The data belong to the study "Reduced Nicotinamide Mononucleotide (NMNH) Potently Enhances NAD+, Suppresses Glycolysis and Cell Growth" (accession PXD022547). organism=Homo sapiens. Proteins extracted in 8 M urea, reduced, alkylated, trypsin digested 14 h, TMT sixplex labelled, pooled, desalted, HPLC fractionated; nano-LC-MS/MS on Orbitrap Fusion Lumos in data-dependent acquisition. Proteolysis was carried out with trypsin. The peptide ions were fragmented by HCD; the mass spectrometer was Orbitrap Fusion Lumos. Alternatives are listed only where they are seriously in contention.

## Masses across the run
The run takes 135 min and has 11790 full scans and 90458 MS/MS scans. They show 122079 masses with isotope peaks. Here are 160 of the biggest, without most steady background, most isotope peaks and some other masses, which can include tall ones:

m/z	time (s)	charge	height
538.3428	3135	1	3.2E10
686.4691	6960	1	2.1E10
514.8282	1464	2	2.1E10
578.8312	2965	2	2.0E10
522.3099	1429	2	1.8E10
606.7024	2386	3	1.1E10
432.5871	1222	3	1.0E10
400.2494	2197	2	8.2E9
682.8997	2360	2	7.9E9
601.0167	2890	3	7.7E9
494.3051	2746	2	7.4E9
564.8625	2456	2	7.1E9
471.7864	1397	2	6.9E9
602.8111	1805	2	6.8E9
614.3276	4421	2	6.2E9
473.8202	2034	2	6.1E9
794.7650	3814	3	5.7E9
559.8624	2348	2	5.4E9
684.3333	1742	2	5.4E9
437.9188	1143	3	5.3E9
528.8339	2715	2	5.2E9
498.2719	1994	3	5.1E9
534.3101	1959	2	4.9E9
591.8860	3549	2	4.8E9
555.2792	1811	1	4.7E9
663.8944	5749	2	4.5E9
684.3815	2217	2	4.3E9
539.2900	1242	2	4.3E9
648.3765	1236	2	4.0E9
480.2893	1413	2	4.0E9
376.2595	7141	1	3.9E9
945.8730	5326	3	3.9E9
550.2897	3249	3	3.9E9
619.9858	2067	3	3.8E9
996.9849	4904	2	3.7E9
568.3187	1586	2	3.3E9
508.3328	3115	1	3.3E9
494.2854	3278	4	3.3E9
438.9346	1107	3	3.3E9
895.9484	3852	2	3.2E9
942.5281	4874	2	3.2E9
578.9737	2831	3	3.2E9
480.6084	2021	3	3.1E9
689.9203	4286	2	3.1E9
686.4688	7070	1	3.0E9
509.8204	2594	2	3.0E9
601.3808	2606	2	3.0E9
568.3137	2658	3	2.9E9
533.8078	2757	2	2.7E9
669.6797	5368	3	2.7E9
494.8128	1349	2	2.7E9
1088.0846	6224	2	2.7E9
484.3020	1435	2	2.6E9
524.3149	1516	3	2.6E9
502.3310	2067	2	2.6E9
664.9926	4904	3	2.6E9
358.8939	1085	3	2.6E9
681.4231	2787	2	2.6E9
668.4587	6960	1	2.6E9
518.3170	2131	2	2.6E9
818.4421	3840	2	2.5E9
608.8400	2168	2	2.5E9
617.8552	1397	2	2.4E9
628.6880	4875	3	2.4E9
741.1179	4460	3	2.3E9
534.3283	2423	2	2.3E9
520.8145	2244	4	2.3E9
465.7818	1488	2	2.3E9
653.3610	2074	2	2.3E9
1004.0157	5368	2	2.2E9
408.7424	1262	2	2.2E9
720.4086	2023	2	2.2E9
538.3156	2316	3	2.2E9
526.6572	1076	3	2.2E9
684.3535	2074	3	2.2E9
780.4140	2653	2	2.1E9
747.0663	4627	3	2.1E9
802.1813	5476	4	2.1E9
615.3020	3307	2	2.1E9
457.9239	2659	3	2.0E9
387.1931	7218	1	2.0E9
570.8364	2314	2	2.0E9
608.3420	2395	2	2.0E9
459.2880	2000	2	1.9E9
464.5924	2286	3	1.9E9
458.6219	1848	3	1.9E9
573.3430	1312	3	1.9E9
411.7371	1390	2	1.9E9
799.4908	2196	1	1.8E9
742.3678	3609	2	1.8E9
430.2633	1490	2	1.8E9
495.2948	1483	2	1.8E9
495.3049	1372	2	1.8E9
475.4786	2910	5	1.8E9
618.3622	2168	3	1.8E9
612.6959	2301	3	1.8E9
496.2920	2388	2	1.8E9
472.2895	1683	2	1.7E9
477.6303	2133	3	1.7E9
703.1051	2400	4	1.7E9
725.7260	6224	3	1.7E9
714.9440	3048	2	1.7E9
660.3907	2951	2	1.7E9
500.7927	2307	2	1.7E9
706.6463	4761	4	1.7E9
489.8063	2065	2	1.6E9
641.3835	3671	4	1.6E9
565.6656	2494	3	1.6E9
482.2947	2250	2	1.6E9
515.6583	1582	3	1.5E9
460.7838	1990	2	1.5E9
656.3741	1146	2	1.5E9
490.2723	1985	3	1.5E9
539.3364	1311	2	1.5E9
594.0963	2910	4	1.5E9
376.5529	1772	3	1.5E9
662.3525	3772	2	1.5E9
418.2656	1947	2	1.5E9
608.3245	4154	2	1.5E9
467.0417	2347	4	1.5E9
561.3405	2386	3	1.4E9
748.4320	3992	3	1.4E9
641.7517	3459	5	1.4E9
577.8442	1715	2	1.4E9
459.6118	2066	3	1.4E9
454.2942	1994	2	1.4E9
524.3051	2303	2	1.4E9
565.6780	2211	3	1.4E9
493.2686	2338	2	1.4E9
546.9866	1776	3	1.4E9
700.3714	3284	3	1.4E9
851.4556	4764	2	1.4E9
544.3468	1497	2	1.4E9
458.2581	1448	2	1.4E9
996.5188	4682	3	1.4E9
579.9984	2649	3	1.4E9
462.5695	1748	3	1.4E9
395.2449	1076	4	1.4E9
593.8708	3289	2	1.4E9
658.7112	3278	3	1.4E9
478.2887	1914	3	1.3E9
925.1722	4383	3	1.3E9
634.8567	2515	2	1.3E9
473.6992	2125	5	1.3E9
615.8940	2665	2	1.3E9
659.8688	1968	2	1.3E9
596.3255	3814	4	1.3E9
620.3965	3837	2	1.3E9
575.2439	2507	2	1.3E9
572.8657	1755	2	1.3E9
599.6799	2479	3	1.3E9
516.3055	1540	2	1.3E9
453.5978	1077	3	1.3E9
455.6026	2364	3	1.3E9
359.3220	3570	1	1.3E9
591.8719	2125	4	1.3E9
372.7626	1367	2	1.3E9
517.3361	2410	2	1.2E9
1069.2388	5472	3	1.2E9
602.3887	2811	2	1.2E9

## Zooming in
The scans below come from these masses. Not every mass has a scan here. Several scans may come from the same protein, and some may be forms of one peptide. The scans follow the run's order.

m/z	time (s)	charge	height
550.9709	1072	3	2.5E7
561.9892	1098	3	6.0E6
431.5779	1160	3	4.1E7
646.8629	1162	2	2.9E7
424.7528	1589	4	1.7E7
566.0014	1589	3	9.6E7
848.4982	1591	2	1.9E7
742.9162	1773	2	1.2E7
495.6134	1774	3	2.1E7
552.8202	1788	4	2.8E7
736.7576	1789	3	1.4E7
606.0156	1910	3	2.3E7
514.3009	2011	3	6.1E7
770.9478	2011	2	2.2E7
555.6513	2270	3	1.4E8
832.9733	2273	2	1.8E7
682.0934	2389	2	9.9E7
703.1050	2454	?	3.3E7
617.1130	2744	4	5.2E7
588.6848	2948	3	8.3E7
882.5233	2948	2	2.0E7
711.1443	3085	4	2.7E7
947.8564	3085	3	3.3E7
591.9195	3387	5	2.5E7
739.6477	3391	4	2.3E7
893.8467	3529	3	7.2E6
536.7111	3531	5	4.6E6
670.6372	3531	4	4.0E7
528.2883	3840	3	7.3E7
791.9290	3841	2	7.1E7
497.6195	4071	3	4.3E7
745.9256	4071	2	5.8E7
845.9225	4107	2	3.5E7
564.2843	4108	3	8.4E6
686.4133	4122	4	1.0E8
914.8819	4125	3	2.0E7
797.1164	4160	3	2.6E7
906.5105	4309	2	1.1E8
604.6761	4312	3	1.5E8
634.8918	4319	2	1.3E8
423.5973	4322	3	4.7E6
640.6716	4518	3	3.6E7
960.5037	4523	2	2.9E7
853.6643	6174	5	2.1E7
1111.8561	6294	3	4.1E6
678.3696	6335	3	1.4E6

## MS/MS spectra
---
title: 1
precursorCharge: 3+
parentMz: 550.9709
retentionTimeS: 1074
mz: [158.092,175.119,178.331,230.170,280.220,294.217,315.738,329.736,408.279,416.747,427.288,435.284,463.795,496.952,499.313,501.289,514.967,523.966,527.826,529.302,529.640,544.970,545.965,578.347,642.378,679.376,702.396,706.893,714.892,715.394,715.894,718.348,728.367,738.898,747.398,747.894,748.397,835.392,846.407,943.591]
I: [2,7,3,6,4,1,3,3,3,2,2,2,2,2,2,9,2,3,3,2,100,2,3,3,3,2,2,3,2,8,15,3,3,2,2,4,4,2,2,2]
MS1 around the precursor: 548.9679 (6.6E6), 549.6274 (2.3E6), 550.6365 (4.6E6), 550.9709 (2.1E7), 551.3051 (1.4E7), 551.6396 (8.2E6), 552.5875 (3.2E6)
Best hit: [+229.1629]-K[+229.1629]AM[+15.9949]QGAGTQER, probability 90%
Protein: Annexin A7 (ANXA7, P20073)
Assigned peaks: y1 = 175.119, y7 = 718.348, y8 = 846.407, b1 2+ = 294.217, b2 2+ = 329.736, b10 2+ = 738.898, y1-NH3 = 158.092, precursor-CH4SO 3+ = 529.640, precursor-H2O 3+ = 544.970, tag ion = 230.170

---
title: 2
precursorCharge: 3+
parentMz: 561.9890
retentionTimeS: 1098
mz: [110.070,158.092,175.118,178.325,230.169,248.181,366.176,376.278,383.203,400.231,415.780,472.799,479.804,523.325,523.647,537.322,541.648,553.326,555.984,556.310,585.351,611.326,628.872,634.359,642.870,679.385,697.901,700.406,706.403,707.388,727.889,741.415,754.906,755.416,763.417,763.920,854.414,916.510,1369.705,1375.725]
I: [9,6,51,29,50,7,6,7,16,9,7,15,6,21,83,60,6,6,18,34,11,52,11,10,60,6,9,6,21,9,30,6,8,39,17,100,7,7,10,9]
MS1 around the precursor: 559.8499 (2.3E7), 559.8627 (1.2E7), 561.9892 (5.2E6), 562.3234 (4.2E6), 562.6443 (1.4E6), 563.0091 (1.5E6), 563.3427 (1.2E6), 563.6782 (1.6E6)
Best hit: DK[+229.1629]K[+229.1629]NEPNPQR, probability 98%
Protein: Beta-1,4-galactosyltransferase 1 (B4GALT1, P15291)
Assigned peaks: y1 = 175.118, y3 = 400.231, y5 = 611.326, y7 = 854.414, y9 3+ = 523.647, b3 2+ = 415.780, b4 2+ = 472.799, b5 2+ = 537.322, b7 2+ = 642.870, b9 2+ = 755.416, y1-NH3 = 158.092, y3-NH3 = 383.203, b7-NH3 2+ = 634.359, precursor-H2O 3+ = 555.984, precursor-NH3 3+ = 556.310, tag ion = 230.169

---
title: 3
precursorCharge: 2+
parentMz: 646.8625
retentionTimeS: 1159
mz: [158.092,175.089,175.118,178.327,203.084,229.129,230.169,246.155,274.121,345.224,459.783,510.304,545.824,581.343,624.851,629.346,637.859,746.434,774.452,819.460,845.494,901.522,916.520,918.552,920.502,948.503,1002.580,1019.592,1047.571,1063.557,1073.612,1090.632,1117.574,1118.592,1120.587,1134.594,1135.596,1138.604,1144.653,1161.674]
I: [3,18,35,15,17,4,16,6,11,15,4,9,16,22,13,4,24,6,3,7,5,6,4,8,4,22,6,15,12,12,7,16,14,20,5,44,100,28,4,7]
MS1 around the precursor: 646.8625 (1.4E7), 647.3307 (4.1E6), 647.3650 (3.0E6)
Best hit: MAATSK[+229.1629]EVAR, probability 99%
Protein: Nuclear mitotic apparatus protein 1 (NUMA1, Q14980)
Assigned peaks: y1 = 175.118, y2 = 246.155, y3 = 345.224, y6 = 918.552, y6 2+ = 459.783, y7 = 1019.592, y7 2+ = 510.304, y8 = 1090.632, y8 2+ = 545.824, y9 = 1161.674, y9 2+ = 581.343, b2 = 203.084, b3 = 274.121, b6 = 819.460, b7 = 948.503, b8 = 1047.571, b9 = 1118.592, y1-NH3 = 158.092, y2-NH3 = 229.129, y6-NH3 = 901.522, y7-NH3 = 1002.580, y8-NH3 = 1073.612, y9-NH3 = 1144.653, a2 = 175.089, a7 = 920.502, precursor-H2O 2+ = 637.859, tag ion = 230.169

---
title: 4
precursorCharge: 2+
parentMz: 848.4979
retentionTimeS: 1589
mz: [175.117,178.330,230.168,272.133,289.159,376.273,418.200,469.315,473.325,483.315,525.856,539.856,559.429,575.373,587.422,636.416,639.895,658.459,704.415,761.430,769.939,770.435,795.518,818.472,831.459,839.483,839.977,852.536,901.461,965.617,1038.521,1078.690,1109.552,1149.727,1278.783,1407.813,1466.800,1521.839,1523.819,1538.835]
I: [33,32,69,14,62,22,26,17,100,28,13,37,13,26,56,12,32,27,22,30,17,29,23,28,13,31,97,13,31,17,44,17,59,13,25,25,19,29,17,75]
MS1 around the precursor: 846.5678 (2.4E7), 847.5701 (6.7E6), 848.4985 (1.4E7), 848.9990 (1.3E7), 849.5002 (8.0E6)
Best hit: [+229.1629]-K[+229.1629]AHGLLAEENR, probability 99%
Protein: Nuclear mitotic apparatus protein 1 (NUMA1, Q14980)
Assigned peaks: y1 = 175.117, y2 = 289.159, y3 = 418.200, y8 = 901.461, y9 = 1038.521, y10 = 1109.552, b1 = 587.422, b2 = 658.459, b3 = 795.518, b4 = 852.536, b5 = 965.617, b5 2+ = 483.315, b6 2+ = 539.856, b7 = 1149.727, b7 2+ = 575.373, b8 = 1278.783, b8 2+ = 639.895, b9 = 1407.813, b9 2+ = 704.415, b10 2+ = 761.430, y2-NH3 = 272.133, a1 = 559.429, precursor-H2O 2+ = 839.483, precursor-NH3 2+ = 839.977, tag ion = 230.168

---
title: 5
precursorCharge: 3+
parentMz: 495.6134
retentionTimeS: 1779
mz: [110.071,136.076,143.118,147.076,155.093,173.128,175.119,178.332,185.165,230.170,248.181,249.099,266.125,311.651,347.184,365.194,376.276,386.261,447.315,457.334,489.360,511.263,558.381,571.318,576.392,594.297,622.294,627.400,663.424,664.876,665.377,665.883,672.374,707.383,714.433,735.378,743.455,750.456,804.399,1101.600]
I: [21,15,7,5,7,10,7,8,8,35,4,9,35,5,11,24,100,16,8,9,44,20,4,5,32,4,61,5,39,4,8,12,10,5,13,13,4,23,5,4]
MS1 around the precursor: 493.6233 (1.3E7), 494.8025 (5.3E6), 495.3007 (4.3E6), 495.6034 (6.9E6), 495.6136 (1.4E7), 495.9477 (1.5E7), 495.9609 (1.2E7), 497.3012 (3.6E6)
Best hit: HQVEQLSSSLK[+229.1629], probability 99%
Protein: Nuclear mitotic apparatus protein 1 (NUMA1, Q14980)
Assigned peaks: y1 = 376.276, y2 = 489.360, y3 = 576.392, y4 = 663.424, y5 = 750.456, b2 = 266.125, b3 = 365.194, b5 = 622.294, b5 2+ = 311.651, b6 = 735.378, y3-H2O = 558.381, y10-H2O 2+ = 665.377, b2-NH3 = 249.099, b3-H2O = 347.184, b7-H2O = 804.399, a5 = 594.297, a6 = 707.383, imm. H = 110.071, tag ion = 230.170, y10-H2O 2+ M+1 = 665.883

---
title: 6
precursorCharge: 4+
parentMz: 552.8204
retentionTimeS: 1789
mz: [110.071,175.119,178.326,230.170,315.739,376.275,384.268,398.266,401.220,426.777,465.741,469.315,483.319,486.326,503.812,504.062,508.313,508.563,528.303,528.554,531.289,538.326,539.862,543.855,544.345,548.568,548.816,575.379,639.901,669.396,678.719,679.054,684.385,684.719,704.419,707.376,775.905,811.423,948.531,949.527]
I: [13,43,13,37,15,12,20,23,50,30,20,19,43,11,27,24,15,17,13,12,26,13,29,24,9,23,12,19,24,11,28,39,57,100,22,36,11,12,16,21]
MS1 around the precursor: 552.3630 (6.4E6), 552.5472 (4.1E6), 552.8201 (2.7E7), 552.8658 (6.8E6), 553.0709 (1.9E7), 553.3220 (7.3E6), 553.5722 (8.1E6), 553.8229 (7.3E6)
Relative to scan 4, this peptide measures about 512.27 Da heavier. Shared peaks include scan 4's b5 2+, b6 2+, b7 2+, b8 2+, b9 2+ and y1.
Best hit: [+229.1629]-K[+229.1629]AHGLLAEENRGLGER, probability 99%
Protein: Nuclear mitotic apparatus protein 1 (NUMA1, Q14980)
Assigned peaks: y1 = 175.119, y5 = 531.289, y7 2+ = 401.220, y8 2+ = 465.741, y13 2+ = 707.376, y14 2+ = 775.905, y15 2+ = 811.423, b3 2+ = 398.266, b4 2+ = 426.777, b5 2+ = 483.319, b6 2+ = 539.862, b7 2+ = 575.379, b8 2+ = 639.901, b9 2+ = 704.419, b15 3+ = 678.719, precursor-NH3 4+ = 548.568, imm. H = 110.071, tag ion = 230.170, precursor-NH3 4+ M+1 = 548.816, b15 3+ M+1 = 679.054

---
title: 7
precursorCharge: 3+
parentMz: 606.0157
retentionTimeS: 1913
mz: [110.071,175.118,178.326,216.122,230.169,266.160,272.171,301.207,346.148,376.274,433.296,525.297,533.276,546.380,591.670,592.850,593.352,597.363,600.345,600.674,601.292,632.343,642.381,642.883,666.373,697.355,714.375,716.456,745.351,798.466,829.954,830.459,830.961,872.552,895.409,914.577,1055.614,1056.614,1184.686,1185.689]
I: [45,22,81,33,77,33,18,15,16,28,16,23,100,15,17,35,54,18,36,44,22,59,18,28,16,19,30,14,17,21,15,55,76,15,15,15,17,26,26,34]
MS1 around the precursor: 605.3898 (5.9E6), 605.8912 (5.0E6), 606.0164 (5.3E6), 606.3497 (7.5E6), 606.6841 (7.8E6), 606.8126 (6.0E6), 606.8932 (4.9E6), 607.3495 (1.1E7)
Best hit: [+229.1629]-STDVPNTGVSK[+229.1629]PR, probability 99%
Protein: Plakophilin-4 (PKP4, Q99569)
Assigned peaks: y1 = 175.118, y2 = 272.171, y4 = 716.456, y6 = 872.552, y9 = 1184.686, y9 2+ = 592.850, y10 2+ = 642.381, b3 = 533.276, b4 = 632.343, precursor-NH3 3+ = 600.345, tag ion = 230.169, y10 2+ M+1 = 642.883, y9 M+1 = 1185.689

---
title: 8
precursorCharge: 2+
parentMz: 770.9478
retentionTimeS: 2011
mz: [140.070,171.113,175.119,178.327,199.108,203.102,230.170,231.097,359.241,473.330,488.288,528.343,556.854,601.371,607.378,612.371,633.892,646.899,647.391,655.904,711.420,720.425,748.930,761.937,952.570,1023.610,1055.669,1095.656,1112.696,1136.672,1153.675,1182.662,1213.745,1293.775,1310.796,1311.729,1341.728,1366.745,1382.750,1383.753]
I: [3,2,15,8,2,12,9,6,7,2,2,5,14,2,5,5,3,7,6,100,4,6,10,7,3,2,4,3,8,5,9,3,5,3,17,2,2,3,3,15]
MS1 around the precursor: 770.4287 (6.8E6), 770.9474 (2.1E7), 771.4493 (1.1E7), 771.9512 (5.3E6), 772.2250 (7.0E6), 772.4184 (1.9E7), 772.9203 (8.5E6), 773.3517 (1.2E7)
Best hit: TEPTGPK[+229.1629]LEALR, probability 99%
Protein: Nuclear mitotic apparatus protein 1 (NUMA1, Q14980)
Assigned peaks: y1 = 175.119, y3 = 359.241, y4 = 488.288, y5 = 601.371, y7 = 1055.669, y7 2+ = 528.343, y8 = 1112.696, y8 2+ = 556.854, y9 = 1213.745, y9 2+ = 607.378, y10 = 1310.796, y10 2+ = 655.904, y11 2+ = 720.425, b2 = 231.097, b9 = 1182.662, y10-NH3 = 1293.775, y10-H2O 2+ = 646.899, y10-NH3 2+ = 647.391, y11-H2O 2+ = 711.420, a2 = 203.102, precursor-H2O 2+ = 761.937, internal PT-CO = 171.113, internal PT = 199.108, tag ion = 230.170

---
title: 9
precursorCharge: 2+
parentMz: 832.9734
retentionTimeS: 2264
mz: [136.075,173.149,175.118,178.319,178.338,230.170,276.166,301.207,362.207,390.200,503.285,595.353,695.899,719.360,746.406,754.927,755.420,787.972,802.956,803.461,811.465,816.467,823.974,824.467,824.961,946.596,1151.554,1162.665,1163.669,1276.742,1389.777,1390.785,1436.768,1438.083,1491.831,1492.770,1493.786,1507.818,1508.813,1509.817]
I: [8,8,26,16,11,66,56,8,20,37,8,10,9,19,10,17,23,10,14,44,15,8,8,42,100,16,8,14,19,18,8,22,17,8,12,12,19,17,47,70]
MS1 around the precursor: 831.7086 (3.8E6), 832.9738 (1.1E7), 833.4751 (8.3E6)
Best hit: [+229.1629]-C[+57.0215]ISELK[+229.1629]AETR, probability 99%
Protein: Nuclear mitotic apparatus protein 1 (NUMA1, Q14980)
Assigned peaks: y1 = 175.118, y2 = 276.166, y6 = 946.596, y8 = 1162.665, b1 = 390.200, b2 = 503.285, b4 = 719.360, b6 2+ = 595.353, b8 = 1389.777, a1 = 362.207, precursor-H2O 2+ = 823.974, precursor-NH3 2+ = 824.467, tag ion = 230.170, y8 M+1 = 1163.669

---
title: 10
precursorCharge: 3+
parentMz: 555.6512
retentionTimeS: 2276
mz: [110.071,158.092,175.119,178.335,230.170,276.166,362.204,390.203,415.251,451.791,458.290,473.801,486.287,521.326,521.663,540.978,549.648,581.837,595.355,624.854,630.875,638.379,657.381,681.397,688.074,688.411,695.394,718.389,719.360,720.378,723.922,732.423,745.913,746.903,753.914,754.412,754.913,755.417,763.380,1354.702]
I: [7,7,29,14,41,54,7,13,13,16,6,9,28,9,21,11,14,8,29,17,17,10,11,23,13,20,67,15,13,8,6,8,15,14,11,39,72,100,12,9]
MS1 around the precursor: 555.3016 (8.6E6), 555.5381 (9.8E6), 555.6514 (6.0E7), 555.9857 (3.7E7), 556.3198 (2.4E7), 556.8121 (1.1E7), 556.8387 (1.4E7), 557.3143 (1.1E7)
Same neutral mass as scan 9, in a different charge state and at about the same time. Shared peaks include that scan's b1, b4, b6 2+, y1 and y2.
Best hit: [+229.1629]-C[+57.0215]ISELK[+229.1629]AETR, probability 99%
Protein: Nuclear mitotic apparatus protein 1 (NUMA1, Q14980)
Assigned peaks: y1 = 175.119, y2 = 276.166, y6 2+ = 473.801, y8 2+ = 581.837, y9 2+ = 638.379, b1 = 390.203, b4 = 719.360, b6 2+ = 595.355, b7 2+ = 630.875, b8 2+ = 695.394, b9 2+ = 745.913, y1-NH3 = 158.092, a1 = 362.204, precursor-H2O 3+ = 549.648, tag ion = 230.170

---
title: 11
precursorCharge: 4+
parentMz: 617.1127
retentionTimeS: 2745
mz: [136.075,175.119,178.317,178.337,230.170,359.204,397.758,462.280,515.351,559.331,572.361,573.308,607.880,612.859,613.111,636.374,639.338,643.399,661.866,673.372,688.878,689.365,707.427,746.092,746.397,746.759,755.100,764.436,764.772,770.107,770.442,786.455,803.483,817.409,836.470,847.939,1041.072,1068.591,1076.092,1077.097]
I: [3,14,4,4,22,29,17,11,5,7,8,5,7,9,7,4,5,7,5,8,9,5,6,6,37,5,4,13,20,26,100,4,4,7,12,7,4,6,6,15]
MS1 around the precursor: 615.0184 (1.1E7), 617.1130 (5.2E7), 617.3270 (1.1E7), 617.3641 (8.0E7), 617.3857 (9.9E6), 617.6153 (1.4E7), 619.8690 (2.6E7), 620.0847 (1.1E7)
Best hit: AVK[+229.1629]FQRAITGASLADIM[+15.9949]AK[+229.1629], probability 30%
Protein: Large ribosomal subunit protein eL24 (RPL24, P83731), if the peptide is right
Assigned peaks: y4 = 707.427, y11 2+ = 661.866, b5 = 803.483, b8 2+ = 572.361, precursor-NH3 4+ = 612.859, tag ion = 230.170, precursor-NH3 4+ M+1 = 613.111

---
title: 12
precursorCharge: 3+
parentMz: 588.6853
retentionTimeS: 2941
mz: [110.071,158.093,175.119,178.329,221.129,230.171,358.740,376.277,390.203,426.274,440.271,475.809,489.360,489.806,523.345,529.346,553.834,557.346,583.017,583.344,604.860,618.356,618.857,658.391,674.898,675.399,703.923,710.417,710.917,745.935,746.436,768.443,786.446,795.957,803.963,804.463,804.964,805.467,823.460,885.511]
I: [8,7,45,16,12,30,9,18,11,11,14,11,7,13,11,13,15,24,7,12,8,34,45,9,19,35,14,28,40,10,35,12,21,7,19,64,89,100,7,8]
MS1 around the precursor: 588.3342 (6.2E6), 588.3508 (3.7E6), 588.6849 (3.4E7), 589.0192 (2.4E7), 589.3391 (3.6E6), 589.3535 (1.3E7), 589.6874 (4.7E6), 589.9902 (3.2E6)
Best hit: [+229.1629]-EK[+229.1629]YVQELAAVR, probability 99%
Protein: Nuclear mitotic apparatus protein 1 (NUMA1, Q14980)
Assigned peaks: y1 = 175.119, y5 = 529.346, y6 = 658.391, y7 = 786.446, y8 = 885.511, b2 2+ = 358.740, b3 2+ = 440.271, b4 2+ = 489.806, b5 2+ = 553.834, b6 2+ = 618.356, b7 2+ = 674.898, b8 2+ = 710.417, b9 2+ = 745.935, y1-NH3 = 158.093, y7-H2O = 768.443, tag ion = 230.171, b6 2+ M+1 = 618.857, b8 2+ M+1 = 710.917

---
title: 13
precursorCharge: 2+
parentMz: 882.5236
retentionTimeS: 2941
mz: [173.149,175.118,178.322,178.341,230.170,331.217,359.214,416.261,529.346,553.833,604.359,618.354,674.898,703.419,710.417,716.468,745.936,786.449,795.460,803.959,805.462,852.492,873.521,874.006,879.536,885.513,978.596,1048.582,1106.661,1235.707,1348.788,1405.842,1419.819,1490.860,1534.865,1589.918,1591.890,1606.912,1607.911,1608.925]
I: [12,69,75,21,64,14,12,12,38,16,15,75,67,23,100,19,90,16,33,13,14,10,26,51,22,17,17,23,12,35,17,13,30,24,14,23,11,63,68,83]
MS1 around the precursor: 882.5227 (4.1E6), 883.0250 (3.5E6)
The same neutral mass as scan 12, at another charge and at about the same time. The peaks in common include scan 12's b6 2+, b7 2+, b8 2+, b9 2+, y1, y5, y7 and y8.
Best hit: [+229.1629]-EK[+229.1629]YVQELAAVR, probability 99%
Protein: Nuclear mitotic apparatus protein 1 (NUMA1, Q14980)
Assigned peaks: y1 = 175.118, y4 = 416.261, y5 = 529.346, y7 = 786.449, y8 = 885.513, y9 = 1048.582, y10 = 1405.842, y10 2+ = 703.419, b1 = 359.214, b2 = 716.468, b3 = 879.536, b4 = 978.596, b5 = 1106.661, b5 2+ = 553.833, b6 = 1235.707, b6 2+ = 618.354, b7 = 1348.788, b7 2+ = 674.898, b8 = 1419.819, b8 2+ = 710.417, b9 = 1490.860, b9 2+ = 745.936, b10 = 1589.918, b10 2+ = 795.460, a1 = 331.217, precursor-H2O 2+ = 873.521, precursor-NH3 2+ = 874.006, tag ion = 230.170

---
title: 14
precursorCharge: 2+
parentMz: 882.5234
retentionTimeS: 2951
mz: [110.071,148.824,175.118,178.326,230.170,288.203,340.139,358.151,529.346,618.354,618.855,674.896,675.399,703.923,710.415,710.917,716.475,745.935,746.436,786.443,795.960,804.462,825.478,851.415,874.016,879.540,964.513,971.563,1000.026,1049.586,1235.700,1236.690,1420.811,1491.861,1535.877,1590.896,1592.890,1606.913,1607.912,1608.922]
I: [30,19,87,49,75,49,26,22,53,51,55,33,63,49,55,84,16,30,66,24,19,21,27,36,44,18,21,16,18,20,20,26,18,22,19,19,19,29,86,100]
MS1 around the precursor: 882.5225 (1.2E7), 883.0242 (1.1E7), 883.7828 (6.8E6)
The same precursor as scan 13 and at about the same time. Recurring here: scan 13's b6, b6 2+, b7 2+, b8 2+, b9 2+, y1, y5 and y7.
Best hit: [+229.1629]-EK[+229.1629]YVQELAAVR, probability 99%
Protein: Nuclear mitotic apparatus protein 1 (NUMA1, Q14980)
Assigned peaks: y1 = 175.118, y5 = 529.346, y7 = 786.443, b2 = 716.475, b3 = 879.540, b6 = 1235.700, b6 2+ = 618.354, b7 2+ = 674.896, b8 2+ = 710.415, b9 2+ = 745.935, precursor-NH3 2+ = 874.016, tag ion = 230.170, b6 2+ M+1 = 618.855, b8 2+ M+1 = 710.917

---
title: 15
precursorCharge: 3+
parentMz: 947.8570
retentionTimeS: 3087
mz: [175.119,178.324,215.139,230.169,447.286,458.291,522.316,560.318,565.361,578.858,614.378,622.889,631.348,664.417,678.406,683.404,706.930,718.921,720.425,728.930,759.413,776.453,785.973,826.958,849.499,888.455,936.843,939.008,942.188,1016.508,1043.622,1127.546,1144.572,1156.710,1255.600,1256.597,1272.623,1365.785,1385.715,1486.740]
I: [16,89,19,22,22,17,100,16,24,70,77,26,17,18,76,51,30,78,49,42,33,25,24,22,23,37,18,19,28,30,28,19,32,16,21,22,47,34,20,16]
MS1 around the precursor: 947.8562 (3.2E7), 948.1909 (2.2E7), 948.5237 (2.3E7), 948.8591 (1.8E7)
Best hit: [+229.1629]-EK[+229.1629]QAQLAQTLQQQEQASQGLR, probability 99%
Protein: Nuclear mitotic apparatus protein 1 (NUMA1, Q14980)
Assigned peaks: y1 = 175.119, y5 = 560.318, y6 = 631.348, y7 = 759.413, y8 = 888.455, y9 = 1016.508, y10 = 1144.572, y11 = 1272.623, y12 = 1385.715, b4 2+ = 458.291, b5 = 1043.622, b5 2+ = 522.316, b6 = 1156.710, b6 2+ = 578.858, b7 2+ = 614.378, b8 2+ = 678.406, b9 2+ = 728.930, b11 2+ = 849.499, y10-NH3 = 1127.546, y11-NH3 = 1255.600, b9-NH3 2+ = 720.425, precursor-NH3 3+ = 942.188, internal TL = 215.139, tag ion = 230.169, y11-NH3 M+1 = 1256.597

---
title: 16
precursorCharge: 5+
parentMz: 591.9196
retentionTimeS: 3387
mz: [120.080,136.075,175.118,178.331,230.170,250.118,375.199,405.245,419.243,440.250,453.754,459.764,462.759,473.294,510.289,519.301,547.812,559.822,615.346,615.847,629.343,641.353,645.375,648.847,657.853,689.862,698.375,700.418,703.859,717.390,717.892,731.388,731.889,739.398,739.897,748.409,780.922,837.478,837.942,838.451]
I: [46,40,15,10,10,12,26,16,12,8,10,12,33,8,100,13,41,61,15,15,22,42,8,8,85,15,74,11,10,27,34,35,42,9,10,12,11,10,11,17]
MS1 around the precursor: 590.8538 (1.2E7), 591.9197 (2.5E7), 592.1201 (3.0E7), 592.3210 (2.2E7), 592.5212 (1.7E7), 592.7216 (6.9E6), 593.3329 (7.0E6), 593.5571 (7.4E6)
Best hit: DK[+229.1629]VAGHSLGYGFVNYVTAK[+229.1629]DAER, probability 99%
Protein: ELAV-like protein 1 (ELAVL1, Q15717)
Assigned peaks: y1 = 175.118, y3 = 375.199, y6 2+ = 459.764, y7 2+ = 510.289, y8 2+ = 559.822, y9 2+ = 641.353, y10 2+ = 698.375, b2 = 473.294, b5 = 700.418, b6 = 837.478, b6 2+ = 419.243, b7 2+ = 462.759, b8 2+ = 519.301, b9 2+ = 547.812, b10 2+ = 629.343, b11 2+ = 657.853, b12 2+ = 731.388, b13 2+ = 780.922, b14 2+ = 837.942, y10-NH3 2+ = 689.862, y11-NH3 2+ = 739.398, b7-H2O 2+ = 453.754, b11-H2O 2+ = 648.847, internal TAK[+229.1629]D = 645.375, imm. F = 120.080, imm. Y = 136.075, tag ion = 230.170, b12 2+ M+1 = 731.889, y11-NH3 2+ M+1 = 739.897, b14 2+ M+1 = 838.451

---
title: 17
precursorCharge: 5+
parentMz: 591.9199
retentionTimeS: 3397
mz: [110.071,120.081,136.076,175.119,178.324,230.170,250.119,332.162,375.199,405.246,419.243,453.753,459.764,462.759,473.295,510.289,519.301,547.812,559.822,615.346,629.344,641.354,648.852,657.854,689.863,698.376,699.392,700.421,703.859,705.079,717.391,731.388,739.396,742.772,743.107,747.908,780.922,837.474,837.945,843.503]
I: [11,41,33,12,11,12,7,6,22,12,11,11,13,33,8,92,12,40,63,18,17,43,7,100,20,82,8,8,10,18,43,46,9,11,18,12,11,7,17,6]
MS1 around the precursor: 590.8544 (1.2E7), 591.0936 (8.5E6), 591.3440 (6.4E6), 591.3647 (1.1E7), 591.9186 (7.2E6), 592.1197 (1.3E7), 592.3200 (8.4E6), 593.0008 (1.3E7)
The same precursor as scan 16 and at about the same time. Shared peaks include that scan's b14 2+, y1, y3, y6 2+, y7 2+, y8 2+, y9 2+ and y10 2+.
Best hit: DK[+229.1629]VAGHSLGYGFVNYVTAK[+229.1629]DAER, probability 99%
Protein: ELAV-like protein 1 (ELAVL1, Q15717)
Assigned peaks: y1 = 175.119, y3 = 375.199, y6 2+ = 459.764, y7 2+ = 510.289, y8 2+ = 559.822, y9 2+ = 641.354, y10 2+ = 698.376, y11 2+ = 747.908, b2 = 473.295, b5 = 700.421, b6 = 837.474, b6 2+ = 419.243, b7 2+ = 462.759, b8 2+ = 519.301, b9 2+ = 547.812, b10 2+ = 629.344, b11 2+ = 657.854, b12 2+ = 731.388, b13 2+ = 780.922, b14 2+ = 837.945, y10-NH3 2+ = 689.863, y11-NH3 2+ = 739.396, b7-H2O 2+ = 453.753, b11-H2O 2+ = 648.852, imm. H = 110.071, imm. F = 120.081, imm. Y = 136.076, tag ion = 230.170

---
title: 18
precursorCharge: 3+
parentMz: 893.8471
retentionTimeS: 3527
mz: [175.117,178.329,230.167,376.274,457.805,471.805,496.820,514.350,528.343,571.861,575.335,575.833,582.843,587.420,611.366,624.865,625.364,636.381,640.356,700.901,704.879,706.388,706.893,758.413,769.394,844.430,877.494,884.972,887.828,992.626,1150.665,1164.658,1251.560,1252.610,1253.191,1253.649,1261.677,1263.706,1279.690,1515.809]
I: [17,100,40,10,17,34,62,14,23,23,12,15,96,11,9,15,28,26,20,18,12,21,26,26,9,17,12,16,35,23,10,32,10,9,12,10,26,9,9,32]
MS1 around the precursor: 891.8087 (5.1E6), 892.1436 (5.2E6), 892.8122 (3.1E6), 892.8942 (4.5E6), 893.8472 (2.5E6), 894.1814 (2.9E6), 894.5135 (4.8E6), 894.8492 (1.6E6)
Best hit: [+229.1629]-K[+229.1629]INQLSEEN[+0.9840]GDLSFK[+229.1629]LR, probability 99%
Protein: Nuclear mitotic apparatus protein 1 (NUMA1, Q14980)
Assigned peaks: y1 = 175.117, y6 = 992.626, y6 2+ = 496.820, y8 2+ = 582.843, y9 2+ = 640.356, y10 2+ = 704.879, y11 2+ = 769.394, b1 = 587.420, b4 2+ = 471.805, b5 2+ = 528.343, b6 2+ = 571.861, b7 2+ = 636.381, b8 2+ = 700.901, b9 = 1515.809, b9 2+ = 758.413, b11 2+ = 844.430, b16 2+ = 1253.191, precursor-H2O 3+ = 887.828, tag ion = 230.167

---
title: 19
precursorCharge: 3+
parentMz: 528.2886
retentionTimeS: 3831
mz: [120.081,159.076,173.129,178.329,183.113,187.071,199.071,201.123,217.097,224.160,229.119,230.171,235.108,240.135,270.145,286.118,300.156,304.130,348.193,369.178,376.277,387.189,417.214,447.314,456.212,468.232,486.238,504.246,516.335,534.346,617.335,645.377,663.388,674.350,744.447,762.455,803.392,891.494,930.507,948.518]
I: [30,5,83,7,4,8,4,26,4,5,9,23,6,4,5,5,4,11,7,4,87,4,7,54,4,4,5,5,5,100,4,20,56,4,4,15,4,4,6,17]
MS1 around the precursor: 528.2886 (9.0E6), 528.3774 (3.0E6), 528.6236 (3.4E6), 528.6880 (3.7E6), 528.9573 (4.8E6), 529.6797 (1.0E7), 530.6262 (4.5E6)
Best hit: SLFSSIGEVESAK[+229.1629], probability 99%
Protein: ELAV-like protein 1 (ELAVL1, Q15717)
Assigned peaks: y1 = 376.277, y2 = 447.314, y2 2+ = 224.160, y3 = 534.346, y4 = 663.388, y5 = 762.455, y6 = 891.494, y7 = 948.518, b2 = 201.123, b3 = 348.193, y3-H2O = 516.335, y4-H2O = 645.377, y5-H2O = 744.447, y7-H2O = 930.507, b2-H2O = 183.113, b4-H2O = 417.214, b5-H2O = 504.246, b6-H2O = 617.335, b7-H2O = 674.350, b8-H2O = 803.392, a2 = 173.129, internal SA = 159.076, internal GE = 187.071, internal FS-H2O = 217.097, internal EV = 229.119, internal FS = 235.108, internal IGE = 300.156, internal SIGE = 387.189, imm. F = 120.081, tag ion = 230.171

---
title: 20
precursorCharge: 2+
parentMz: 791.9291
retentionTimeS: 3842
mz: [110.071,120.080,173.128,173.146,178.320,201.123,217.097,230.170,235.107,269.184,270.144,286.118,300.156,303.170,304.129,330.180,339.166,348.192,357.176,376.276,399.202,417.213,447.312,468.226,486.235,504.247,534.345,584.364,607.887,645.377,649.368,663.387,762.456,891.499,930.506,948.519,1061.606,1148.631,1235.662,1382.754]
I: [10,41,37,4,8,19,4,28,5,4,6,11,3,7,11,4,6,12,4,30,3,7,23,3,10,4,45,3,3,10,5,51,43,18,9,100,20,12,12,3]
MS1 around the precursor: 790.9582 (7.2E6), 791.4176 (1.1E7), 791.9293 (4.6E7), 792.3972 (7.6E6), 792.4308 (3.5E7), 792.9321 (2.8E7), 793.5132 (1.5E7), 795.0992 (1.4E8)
Same neutral mass as scan 19, at another charge and at about the same time. Recurring here: scan 19's b3, y1, y2, y3, y4, y5, y6 and y7.
Best hit: SLFSSIGEVESAK[+229.1629], probability 99%
Protein: ELAV-like protein 1 (ELAVL1, Q15717)
Assigned peaks: y1 = 376.276, y2 = 447.312, y3 = 534.345, y4 = 663.387, y5 = 762.456, y6 = 891.499, y7 = 948.519, y8 = 1061.606, y9 = 1148.631, y10 = 1235.662, b2 = 201.123, b3 = 348.192, y4-H2O = 645.377, y7-H2O = 930.506, b3-H2O = 330.180, b4-H2O = 417.213, b5-H2O = 504.247, a2 = 173.128, internal FS-H2O = 217.097, internal FS = 235.107, internal IGE = 300.156, imm. F = 120.080, tag ion = 230.170

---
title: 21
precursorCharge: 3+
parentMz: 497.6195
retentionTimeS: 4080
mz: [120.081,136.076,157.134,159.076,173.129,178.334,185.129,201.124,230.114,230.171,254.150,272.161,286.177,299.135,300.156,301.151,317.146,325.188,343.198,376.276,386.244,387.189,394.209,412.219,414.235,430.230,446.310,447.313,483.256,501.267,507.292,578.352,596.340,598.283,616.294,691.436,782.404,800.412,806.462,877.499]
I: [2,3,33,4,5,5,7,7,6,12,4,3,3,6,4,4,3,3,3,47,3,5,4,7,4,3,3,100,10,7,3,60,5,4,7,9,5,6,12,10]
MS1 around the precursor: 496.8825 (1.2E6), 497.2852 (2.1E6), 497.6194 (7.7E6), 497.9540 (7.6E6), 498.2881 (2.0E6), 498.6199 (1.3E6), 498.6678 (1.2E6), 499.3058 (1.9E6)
Best hit: AITGASLADIMAK[+229.1629], probability 99%
Protein: Large ribosomal subunit protein eL24 (RPL24, P83731)
Assigned peaks: y1 = 376.276, y2 = 447.313, y3 = 578.352, y4 = 691.436, y5 = 806.462, y6 = 877.499, b2 = 185.129, b3 = 286.177, b4 = 343.198, b5 = 414.235, b6 = 501.267, b9 = 800.412, b4-H2O = 325.188, b6-H2O = 483.256, b7-H2O = 596.340, b9-H2O = 782.404, a2 = 157.134, internal TG = 159.076, internal SL-CO = 173.129, internal SL = 201.124, internal TGA = 230.114, internal ITG-H2O = 254.150, internal ITG = 272.161, internal LAD = 300.156, internal TGAS = 317.146, internal SLAD = 387.189, tag ion = 230.171

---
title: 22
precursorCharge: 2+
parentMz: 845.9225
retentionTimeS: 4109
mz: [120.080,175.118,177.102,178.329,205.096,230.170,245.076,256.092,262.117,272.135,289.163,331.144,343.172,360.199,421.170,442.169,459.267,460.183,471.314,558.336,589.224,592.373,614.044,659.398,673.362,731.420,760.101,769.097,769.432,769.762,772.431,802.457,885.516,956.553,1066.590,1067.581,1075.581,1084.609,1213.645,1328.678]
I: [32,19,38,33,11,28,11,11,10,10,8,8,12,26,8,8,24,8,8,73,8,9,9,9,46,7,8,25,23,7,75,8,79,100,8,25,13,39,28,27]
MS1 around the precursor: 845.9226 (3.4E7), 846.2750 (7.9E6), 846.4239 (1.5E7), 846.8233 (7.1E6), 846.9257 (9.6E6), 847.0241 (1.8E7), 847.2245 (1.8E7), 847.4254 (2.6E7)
Best hit: GFGTDEQAIVDVVANR, probability 99%
Protein: Annexin A7 (ANXA7, P20073)
Assigned peaks: y1 = 175.118, y2 = 289.163, y3 = 360.199, y4 = 459.267, y5 = 558.336, y6 = 673.362, y7 = 772.431, y8 = 885.516, y9 = 956.553, y10 = 1084.609, y11 = 1213.645, y12 = 1328.678, b2 = 205.096, b3 = 262.117, y2-NH3 = 272.135, y3-NH3 = 343.172, y10-H2O = 1066.590, y10-NH3 = 1067.581, b5-H2O = 460.183, b6-H2O = 589.224, a2 = 177.102, internal DE = 245.076, internal FGTD = 421.170, imm. F = 120.080

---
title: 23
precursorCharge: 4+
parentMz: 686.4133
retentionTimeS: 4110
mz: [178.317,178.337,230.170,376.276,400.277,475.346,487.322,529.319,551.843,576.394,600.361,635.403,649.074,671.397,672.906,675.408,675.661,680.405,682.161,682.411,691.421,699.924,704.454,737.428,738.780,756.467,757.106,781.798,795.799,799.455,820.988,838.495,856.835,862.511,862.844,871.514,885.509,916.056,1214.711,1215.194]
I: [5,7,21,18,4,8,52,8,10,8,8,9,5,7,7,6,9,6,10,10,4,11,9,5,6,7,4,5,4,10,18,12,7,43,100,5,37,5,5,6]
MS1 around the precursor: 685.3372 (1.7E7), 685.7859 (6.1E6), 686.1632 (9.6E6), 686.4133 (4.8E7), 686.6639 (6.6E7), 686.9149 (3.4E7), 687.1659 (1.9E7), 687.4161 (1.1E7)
Best hit: [+229.1629]-GLEAAQIK[+229.1629]ELEELRQTVK[+229.1629], probability 99%
Protein: Nuclear mitotic apparatus protein 1 (NUMA1, Q14980)
Assigned peaks: y1 = 376.276, y2 = 475.346, y3 = 576.394, y4 = 704.454, y6 2+ = 487.322, y7 2+ = 551.843, y9 2+ = 672.906, y10 2+ = 737.428, y11 2+ = 916.056, y13 3+ = 691.421, y15 3+ = 738.780, y16 3+ = 781.798, b2 = 400.277, b3 = 529.319, b4 = 600.361, b5 = 671.397, b6 = 799.455, b8 2+ = 635.403, b9 2+ = 699.924, b10 2+ = 756.467, b11 2+ = 820.988, b12 2+ = 885.509, b14 3+ = 680.405, precursor-NH3 4+ = 682.161, tag ion = 230.170, precursor-NH3 4+ M+1 = 682.411

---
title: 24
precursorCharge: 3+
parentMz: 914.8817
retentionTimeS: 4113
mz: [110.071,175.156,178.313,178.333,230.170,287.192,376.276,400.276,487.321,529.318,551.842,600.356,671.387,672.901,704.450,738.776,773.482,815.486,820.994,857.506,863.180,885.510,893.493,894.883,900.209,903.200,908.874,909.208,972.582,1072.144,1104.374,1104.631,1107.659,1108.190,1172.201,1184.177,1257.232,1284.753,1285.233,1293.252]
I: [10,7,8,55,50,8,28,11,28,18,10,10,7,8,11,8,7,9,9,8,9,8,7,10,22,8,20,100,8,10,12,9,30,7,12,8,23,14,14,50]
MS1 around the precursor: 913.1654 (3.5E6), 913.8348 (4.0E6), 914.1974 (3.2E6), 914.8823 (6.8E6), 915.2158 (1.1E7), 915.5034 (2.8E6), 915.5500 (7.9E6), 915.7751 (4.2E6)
Same neutral mass as scan 23, at another charge and at about the same time. Shared peaks include that scan's b11 2+, b12 2+, y1, y4, y6 2+, y7 2+, y9 2+ and y15 3+.
Best hit: [+229.1629]-GLEAAQIK[+229.1629]ELEELRQTVK[+229.1629], probability 99%
Protein: Nuclear mitotic apparatus protein 1 (NUMA1, Q14980)
Assigned peaks: y1 = 376.276, y4 = 704.450, y6 2+ = 487.321, y7 2+ = 551.842, y9 2+ = 672.901, y12 2+ = 972.582, y14 2+ = 1072.144, y15 2+ = 1107.659, y15 3+ = 738.776, y16 2+ = 1172.201, b1 = 287.192, b2 = 400.276, b3 = 529.318, b4 = 600.356, b5 = 671.387, b11 2+ = 820.994, b12 2+ = 885.510, b17 2+ = 1184.177, precursor-H2O 3+ = 908.874, precursor-NH3 3+ = 909.208, tag ion = 230.170

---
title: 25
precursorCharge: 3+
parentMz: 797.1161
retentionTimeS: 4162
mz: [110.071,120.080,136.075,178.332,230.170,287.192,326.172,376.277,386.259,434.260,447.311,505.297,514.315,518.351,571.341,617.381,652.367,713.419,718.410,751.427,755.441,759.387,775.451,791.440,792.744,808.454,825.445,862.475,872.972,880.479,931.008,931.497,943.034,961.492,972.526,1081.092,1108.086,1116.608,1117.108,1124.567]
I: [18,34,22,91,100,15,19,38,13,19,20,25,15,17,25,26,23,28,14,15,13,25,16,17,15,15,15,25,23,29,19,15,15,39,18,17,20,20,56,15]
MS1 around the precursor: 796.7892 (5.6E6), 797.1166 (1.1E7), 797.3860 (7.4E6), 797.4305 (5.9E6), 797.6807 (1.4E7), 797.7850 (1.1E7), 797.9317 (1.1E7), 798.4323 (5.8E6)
Best hit: [+229.1629]-GFAFVEFETK[+229.1629]EQAAK[+229.1629], probability 99%
Protein: La-related protein 7 (LARP7, Q4G0J3)
Assigned peaks: y1 = 376.277, y2 = 447.311, y3 = 518.351, y5 = 775.451, y7 2+ = 617.381, y9 2+ = 755.441, y12 2+ = 943.034, b1 = 287.192, b2 = 434.260, b3 = 505.297, b4 = 652.367, b5 = 751.427, b6 = 880.479, b6-H2O = 862.475, precursor-NH3 3+ = 791.440, imm. F = 120.080, tag ion = 230.170

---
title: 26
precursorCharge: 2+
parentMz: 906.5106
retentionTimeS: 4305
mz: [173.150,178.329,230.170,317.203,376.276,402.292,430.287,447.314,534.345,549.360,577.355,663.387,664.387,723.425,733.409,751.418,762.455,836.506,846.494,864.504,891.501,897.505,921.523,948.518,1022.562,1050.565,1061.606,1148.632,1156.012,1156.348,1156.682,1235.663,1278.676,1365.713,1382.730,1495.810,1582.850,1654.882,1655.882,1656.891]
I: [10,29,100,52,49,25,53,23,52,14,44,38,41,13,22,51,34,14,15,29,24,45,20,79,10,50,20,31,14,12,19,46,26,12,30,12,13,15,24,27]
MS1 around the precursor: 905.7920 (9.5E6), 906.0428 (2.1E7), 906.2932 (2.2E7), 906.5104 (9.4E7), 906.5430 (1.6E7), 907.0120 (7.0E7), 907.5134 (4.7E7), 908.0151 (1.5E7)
Relative to scan 19, this peptide measures about 229.16 Da heavier. Shared peaks include scan 19's y1, y2, y3, y4, y5, y6 and y7. Moved by the same mass: scan 19's b2 to 430.287, b3 to 577.355.
Best hit: [+229.1629]-SLFSSIGEVESAK[+229.1629], probability 99%
Protein: ELAV-like protein 1 (ELAVL1, Q15717)
Assigned peaks: y1 = 376.276, y2 = 447.314, y3 = 534.345, y4 = 663.387, y5 = 762.455, y6 = 891.501, y7 = 948.518, y8 = 1061.606, y9 = 1148.632, y10 = 1235.663, y11 = 1382.730, y12 = 1495.810, b1 = 317.203, b2 = 430.287, b3 = 577.355, b4 = 664.387, b5 = 751.418, b6 = 864.504, b7 = 921.523, b8 = 1050.565, b10 = 1278.676, b11 = 1365.713, b5-H2O = 733.409, b6-H2O = 846.494, a2 = 402.292, a3 = 549.360, a5 = 723.425, a6 = 836.506, precursor-H2O 2+ = 897.505, tag ion = 230.170

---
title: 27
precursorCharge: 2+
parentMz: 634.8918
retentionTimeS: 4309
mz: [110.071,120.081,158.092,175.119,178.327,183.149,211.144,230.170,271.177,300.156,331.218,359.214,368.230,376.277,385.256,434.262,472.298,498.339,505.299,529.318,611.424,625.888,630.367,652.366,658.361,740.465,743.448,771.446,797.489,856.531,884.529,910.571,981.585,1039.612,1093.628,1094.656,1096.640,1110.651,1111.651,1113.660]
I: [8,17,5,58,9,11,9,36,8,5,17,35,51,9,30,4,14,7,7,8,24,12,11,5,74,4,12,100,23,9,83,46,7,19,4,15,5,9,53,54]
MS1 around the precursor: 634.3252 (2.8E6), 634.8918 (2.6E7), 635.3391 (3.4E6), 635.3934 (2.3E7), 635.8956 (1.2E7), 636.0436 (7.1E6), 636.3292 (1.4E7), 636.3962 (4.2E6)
Best hit: [+229.1629]-ELGELIPLR, probability 99%
Protein: Nuclear mitotic apparatus protein 1 (NUMA1, Q14980)
Assigned peaks: y1 = 175.119, y3 = 385.256, y4 = 498.339, y5 = 611.424, y6 = 740.465, y7 = 797.489, y8 = 910.571, b1 = 359.214, b2 = 472.298, b3 = 529.318, b4 = 658.361, b5 = 771.446, b6 = 884.529, b7 = 981.585, y1-NH3 = 158.092, y2-NH3 = 271.177, y3-NH3 = 368.230, a1 = 331.218, a4 = 630.367, a5 = 743.448, a6 = 856.531, precursor-H2O 2+ = 625.888, internal IP-CO = 183.149, internal IP = 211.144, internal LGE = 300.156, tag ion = 230.170

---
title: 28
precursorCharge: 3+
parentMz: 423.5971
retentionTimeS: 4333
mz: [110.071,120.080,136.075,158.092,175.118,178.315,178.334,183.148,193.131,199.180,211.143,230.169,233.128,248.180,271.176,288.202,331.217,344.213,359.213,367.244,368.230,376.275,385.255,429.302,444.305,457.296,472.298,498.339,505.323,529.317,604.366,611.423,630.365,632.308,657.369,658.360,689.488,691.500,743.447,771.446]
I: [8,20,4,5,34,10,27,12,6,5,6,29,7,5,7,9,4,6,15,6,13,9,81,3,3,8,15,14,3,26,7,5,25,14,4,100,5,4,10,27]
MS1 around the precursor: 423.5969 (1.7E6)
Same neutral mass as scan 27, at another charge and at about the same time. The peaks in common include that scan's b2, b3, b4, b5, y1, y3, y4 and y5.
Best hit: [+229.1629]-ELGELIPLR, probability 99%
Protein: Nuclear mitotic apparatus protein 1 (NUMA1, Q14980)
Assigned peaks: y1 = 175.118, y2 = 288.202, y3 = 385.255, y3 2+ = 193.131, y4 = 498.339, y5 = 611.423, b1 = 359.213, b2 = 472.298, b3 = 529.317, b4 = 658.360, b5 = 771.446, y1-NH3 = 158.092, y2-NH3 = 271.176, y3-H2O = 367.244, y3-NH3 = 368.230, a1 = 331.217, a2 = 444.305, a4 = 630.365, a5 = 743.447, internal IP-CO = 183.148, internal IP = 211.143, tag ion = 230.169

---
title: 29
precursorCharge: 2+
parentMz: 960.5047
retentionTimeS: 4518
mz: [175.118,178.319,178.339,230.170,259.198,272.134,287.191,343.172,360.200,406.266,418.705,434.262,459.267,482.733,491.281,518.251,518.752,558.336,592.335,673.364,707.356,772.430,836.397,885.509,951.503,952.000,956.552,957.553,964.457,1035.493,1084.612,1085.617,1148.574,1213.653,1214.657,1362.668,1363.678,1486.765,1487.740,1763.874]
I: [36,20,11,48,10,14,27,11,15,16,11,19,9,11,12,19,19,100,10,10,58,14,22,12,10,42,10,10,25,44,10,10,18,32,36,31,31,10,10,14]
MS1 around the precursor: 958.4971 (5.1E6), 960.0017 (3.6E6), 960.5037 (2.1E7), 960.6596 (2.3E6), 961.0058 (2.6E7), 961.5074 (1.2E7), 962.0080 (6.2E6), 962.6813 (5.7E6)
Relative to scan 22, the neutral mass is about 229.16 Da heavier. Recurring here: scan 22's y4, y5, y6, y7, y8, y9, y10 and y11. Moved by the same mass: that scan's b2 to 434.262, b3 to 491.281.
Best hit: [+229.1629]-GFGTDEQAIVDVVANR, probability 99%
Protein: Annexin A7 (ANXA7, P20073)
Assigned peaks: y1 = 175.118, y3 = 360.200, y4 = 459.267, y5 = 558.336, y6 = 673.364, y7 = 772.430, y8 = 885.509, y9 = 956.552, y10 = 1084.612, y11 = 1213.653, b1 = 287.191, b2 = 434.262, b3 = 491.281, b4 = 592.335, b5 = 707.356, b6 = 836.397, b7 = 964.457, b8 = 1035.493, b9 = 1148.574, b11 = 1362.668, y2-NH3 = 272.134, y3-NH3 = 343.172, a1 = 259.198, a2 = 406.266, precursor-H2O 2+ = 951.503, precursor-NH3 2+ = 952.000, tag ion = 230.170, y9 M+1 = 957.553, y10 M+1 = 1085.617, y11 M+1 = 1214.657, b11 M+1 = 1363.678

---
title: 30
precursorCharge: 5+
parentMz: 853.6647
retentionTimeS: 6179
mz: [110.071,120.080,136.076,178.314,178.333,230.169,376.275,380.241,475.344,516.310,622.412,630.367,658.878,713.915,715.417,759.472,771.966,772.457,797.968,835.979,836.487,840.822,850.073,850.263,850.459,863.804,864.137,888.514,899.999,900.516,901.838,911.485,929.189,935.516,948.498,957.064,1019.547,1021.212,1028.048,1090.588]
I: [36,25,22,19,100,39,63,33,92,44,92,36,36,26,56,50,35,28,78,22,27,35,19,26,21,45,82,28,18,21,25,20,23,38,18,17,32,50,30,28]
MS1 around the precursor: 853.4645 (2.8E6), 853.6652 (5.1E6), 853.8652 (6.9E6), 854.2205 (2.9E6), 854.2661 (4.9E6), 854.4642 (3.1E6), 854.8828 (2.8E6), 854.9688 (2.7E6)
Best hit: [+229.1629]-K[+229.1629]TVEDLDGLIQQIYRDQDLTQEIAMEHFVK[+229.1629] via the M+1 peak, probability 85%
Protein: A-kinase anchor protein 8-like (AKAP8L, Q9ULX6)
Assigned peaks: y1 = 376.275, y2 = 475.344, y3 = 622.412, y4 = 759.472, y4 2+ = 380.241, y5 = 888.514, y6 = 1019.547, y7 = 1090.588, b5 2+ = 516.310, b7 2+ = 630.367, b8 2+ = 658.878, b9 2+ = 715.417, b10 2+ = 771.966, b11 2+ = 835.979, b18 3+ = 863.804, precursor-NH3 5+ = 850.073, imm. H = 110.071, imm. F = 120.080, imm. Y = 136.076, tag ion = 230.169, b11 2+ M+1 = 836.487, b18 3+ M+1 = 864.137

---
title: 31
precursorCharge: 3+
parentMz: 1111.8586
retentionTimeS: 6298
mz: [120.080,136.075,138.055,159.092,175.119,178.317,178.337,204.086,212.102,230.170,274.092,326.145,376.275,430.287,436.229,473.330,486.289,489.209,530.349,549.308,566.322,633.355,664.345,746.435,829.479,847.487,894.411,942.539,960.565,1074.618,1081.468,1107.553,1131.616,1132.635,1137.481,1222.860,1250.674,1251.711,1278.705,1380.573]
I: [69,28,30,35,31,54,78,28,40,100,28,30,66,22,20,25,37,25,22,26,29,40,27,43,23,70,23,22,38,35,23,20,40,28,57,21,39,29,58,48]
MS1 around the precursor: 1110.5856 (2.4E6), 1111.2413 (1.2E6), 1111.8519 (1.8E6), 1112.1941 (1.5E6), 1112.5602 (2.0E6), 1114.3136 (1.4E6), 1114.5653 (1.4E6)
Best hit: [+229.1629]-QQFLTINGFPNNYWGWGGEDDDIFNR via the M+1 peak, probability 99%
Protein: Beta-1,4-galactosyltransferase 1 (B4GALT1, P15291)
Assigned peaks: y1 = 175.119, y3 = 436.229, y4 = 549.308, y5 = 664.345, y7 = 894.411, y10 = 1137.481, y12 = 1380.573, b2 = 486.289, b3 = 633.355, b4 = 746.435, b5 = 847.487, b6 = 960.565, b7 = 1074.618, b8 = 1131.616, b9 = 1278.705, b5-H2O = 829.479, internal PN = 212.102, internal PNN = 326.145, internal PNNY = 489.209, imm. F = 120.080, imm. Y = 136.075, imm. W = 159.092, tag ion = 230.170

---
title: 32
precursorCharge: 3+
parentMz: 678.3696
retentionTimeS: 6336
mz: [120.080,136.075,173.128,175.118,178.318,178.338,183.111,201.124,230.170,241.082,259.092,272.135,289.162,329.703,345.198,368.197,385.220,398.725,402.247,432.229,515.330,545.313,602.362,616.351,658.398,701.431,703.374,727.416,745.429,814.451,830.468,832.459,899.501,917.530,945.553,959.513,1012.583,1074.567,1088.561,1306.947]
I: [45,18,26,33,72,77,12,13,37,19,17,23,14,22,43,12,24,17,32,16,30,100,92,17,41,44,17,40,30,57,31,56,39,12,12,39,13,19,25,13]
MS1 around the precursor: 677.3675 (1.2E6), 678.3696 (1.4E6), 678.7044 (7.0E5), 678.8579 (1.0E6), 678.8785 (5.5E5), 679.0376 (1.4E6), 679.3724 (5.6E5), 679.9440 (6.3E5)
Best hit: [+229.1629]-N[+0.9840]SLISSLEEEVSILNR, probability 99%
Protein: Nuclear mitotic apparatus protein 1 (NUMA1, Q14980)
Assigned peaks: y1 = 175.118, y2 = 289.162, y3 = 402.247, y4 = 515.330, y5 = 602.362, y6 = 701.431, y7 = 830.468, y8 = 959.513, y9 = 1088.561, b1 = 345.198, b2 = 432.229, b3 = 545.313, b4 = 658.398, b5 = 745.429, b6 = 832.459, b7 = 945.553, y2-NH3 = 272.135, y3-NH3 = 385.220, b5-H2O = 727.416, b6-H2O = 814.451, internal SL-CO = 173.128, internal SL-H2O = 183.111, internal SL = 201.124, internal EE-H2O = 241.082, internal EE = 259.092, tag ion = 230.170

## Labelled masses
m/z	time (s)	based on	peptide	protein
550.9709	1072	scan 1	[+229.1629]-K[+229.1629]AM[+15.9949]QGAGTQER	ANXA7
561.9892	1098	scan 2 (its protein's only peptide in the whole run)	DK[+229.1629]K[+229.1629]NEPNPQR	B4GALT1 (rests on one peptide)
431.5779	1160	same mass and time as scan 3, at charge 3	MAATSK[+229.1629]EVAR	NUMA1
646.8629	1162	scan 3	MAATSK[+229.1629]EVAR	NUMA1
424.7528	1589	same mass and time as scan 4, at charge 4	[+229.1629]-K[+229.1629]AHGLLAEENR	NUMA1
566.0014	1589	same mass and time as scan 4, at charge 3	[+229.1629]-K[+229.1629]AHGLLAEENR	NUMA1
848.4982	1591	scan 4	[+229.1629]-K[+229.1629]AHGLLAEENR	NUMA1
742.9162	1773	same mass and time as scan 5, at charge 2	HQVEQLSSSLK[+229.1629]	NUMA1
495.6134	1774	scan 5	HQVEQLSSSLK[+229.1629]	NUMA1
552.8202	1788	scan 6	[+229.1629]-K[+229.1629]AHGLLAEENRGLGER	NUMA1
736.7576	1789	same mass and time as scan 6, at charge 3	[+229.1629]-K[+229.1629]AHGLLAEENRGLGER	NUMA1
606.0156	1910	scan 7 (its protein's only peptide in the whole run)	[+229.1629]-STDVPNTGVSK[+229.1629]PR	PKP4 (rests on one peptide)
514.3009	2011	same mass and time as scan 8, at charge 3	TEPTGPK[+229.1629]LEALR	NUMA1
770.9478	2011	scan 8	TEPTGPK[+229.1629]LEALR	NUMA1
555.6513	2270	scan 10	[+229.1629]-C[+57.0215]ISELK[+229.1629]AETR	NUMA1
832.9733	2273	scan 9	[+229.1629]-C[+57.0215]ISELK[+229.1629]AETR	NUMA1
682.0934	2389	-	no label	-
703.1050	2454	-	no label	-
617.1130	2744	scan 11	AVK[+229.1629]FQRAITGASLADIM[+15.9949]AK[+229.1629] (only a guess)	RPL24, if the peptide is right
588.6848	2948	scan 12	[+229.1629]-EK[+229.1629]YVQELAAVR	NUMA1
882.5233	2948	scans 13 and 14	[+229.1629]-EK[+229.1629]YVQELAAVR	NUMA1
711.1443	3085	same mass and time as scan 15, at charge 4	[+229.1629]-EK[+229.1629]QAQLAQTLQQQEQASQGLR	NUMA1
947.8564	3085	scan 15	[+229.1629]-EK[+229.1629]QAQLAQTLQQQEQASQGLR	NUMA1
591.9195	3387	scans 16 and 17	DK[+229.1629]VAGHSLGYGFVNYVTAK[+229.1629]DAER	ELAVL1
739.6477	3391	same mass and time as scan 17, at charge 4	DK[+229.1629]VAGHSLGYGFVNYVTAK[+229.1629]DAER	ELAVL1
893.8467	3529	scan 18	[+229.1629]-K[+229.1629]INQLSEEN[+0.9840]GDLSFK[+229.1629]LR	NUMA1
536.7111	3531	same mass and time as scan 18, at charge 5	[+229.1629]-K[+229.1629]INQLSEEN[+0.9840]GDLSFK[+229.1629]LR	NUMA1
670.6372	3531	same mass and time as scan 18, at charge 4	[+229.1629]-K[+229.1629]INQLSEEN[+0.9840]GDLSFK[+229.1629]LR	NUMA1
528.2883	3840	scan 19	SLFSSIGEVESAK[+229.1629]	ELAVL1
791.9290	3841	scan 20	SLFSSIGEVESAK[+229.1629]	ELAVL1
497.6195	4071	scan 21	AITGASLADIMAK[+229.1629]	RPL24
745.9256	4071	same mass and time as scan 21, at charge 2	AITGASLADIMAK[+229.1629]	RPL24
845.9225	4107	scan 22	GFGTDEQAIVDVVANR	ANXA7
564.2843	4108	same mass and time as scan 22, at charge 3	GFGTDEQAIVDVVANR	ANXA7
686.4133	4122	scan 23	[+229.1629]-GLEAAQIK[+229.1629]ELEELRQTVK[+229.1629]	NUMA1
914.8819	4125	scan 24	[+229.1629]-GLEAAQIK[+229.1629]ELEELRQTVK[+229.1629]	NUMA1
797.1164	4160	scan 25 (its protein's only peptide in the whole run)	[+229.1629]-GFAFVEFETK[+229.1629]EQAAK[+229.1629]	LARP7 (rests on one peptide)
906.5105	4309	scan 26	[+229.1629]-SLFSSIGEVESAK[+229.1629]	ELAVL1
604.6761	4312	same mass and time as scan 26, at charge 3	[+229.1629]-SLFSSIGEVESAK[+229.1629]	ELAVL1
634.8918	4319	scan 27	[+229.1629]-ELGELIPLR	NUMA1
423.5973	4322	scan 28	[+229.1629]-ELGELIPLR	NUMA1
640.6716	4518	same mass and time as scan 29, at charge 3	[+229.1629]-GFGTDEQAIVDVVANR	ANXA7
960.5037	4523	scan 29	[+229.1629]-GFGTDEQAIVDVVANR	ANXA7
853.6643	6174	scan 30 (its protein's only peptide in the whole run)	[+229.1629]-K[+229.1629]TVEDLDGLIQQIYRDQDLTQEIAMEHFVK[+229.1629] via the M+1 peak	AKAP8L (rests on one peptide)
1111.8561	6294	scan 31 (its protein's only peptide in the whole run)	[+229.1629]-QQFLTINGFPNNYWGWGGEDDDIFNR via the M+1 peak	B4GALT1 (rests on one peptide)
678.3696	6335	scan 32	[+229.1629]-N[+0.9840]SLISSLEEEVSILNR	NUMA1

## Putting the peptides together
- Scans 1, 22 and 29: 2 peptides of Annexin A7 (ANXA7, P20073). These scans cover residues 200-215 and 268-278 of its 488 residues.
- Scans 2 and 31: 2 peptides of Beta-1,4-galactosyltransferase 1 (B4GALT1, P15291). These scans cover residues 295-320 and 346-355 of its 398 residues.
- Scans 3, 4, 5, 6, 8, 9, 10, 12, 13, 14, 15, 18, 23, 24, 27, 28 and 32: 12 peptides of Nuclear mitotic apparatus protein 1 (NUMA1, Q14980). These scans cover residues 312-328, 530-561, 735-744, 909-918, 1071-1088, 1115-1126, 1224-1239, 1405-1413, 1442-1457 and 1474-1484 of its 2115 residues.
- Scans 16, 17, 19, 20 and 26: 2 peptides of ELAV-like protein 1 (ELAVL1, Q15717). These scans cover residues 38-50 and 54-76 of its 326 residues.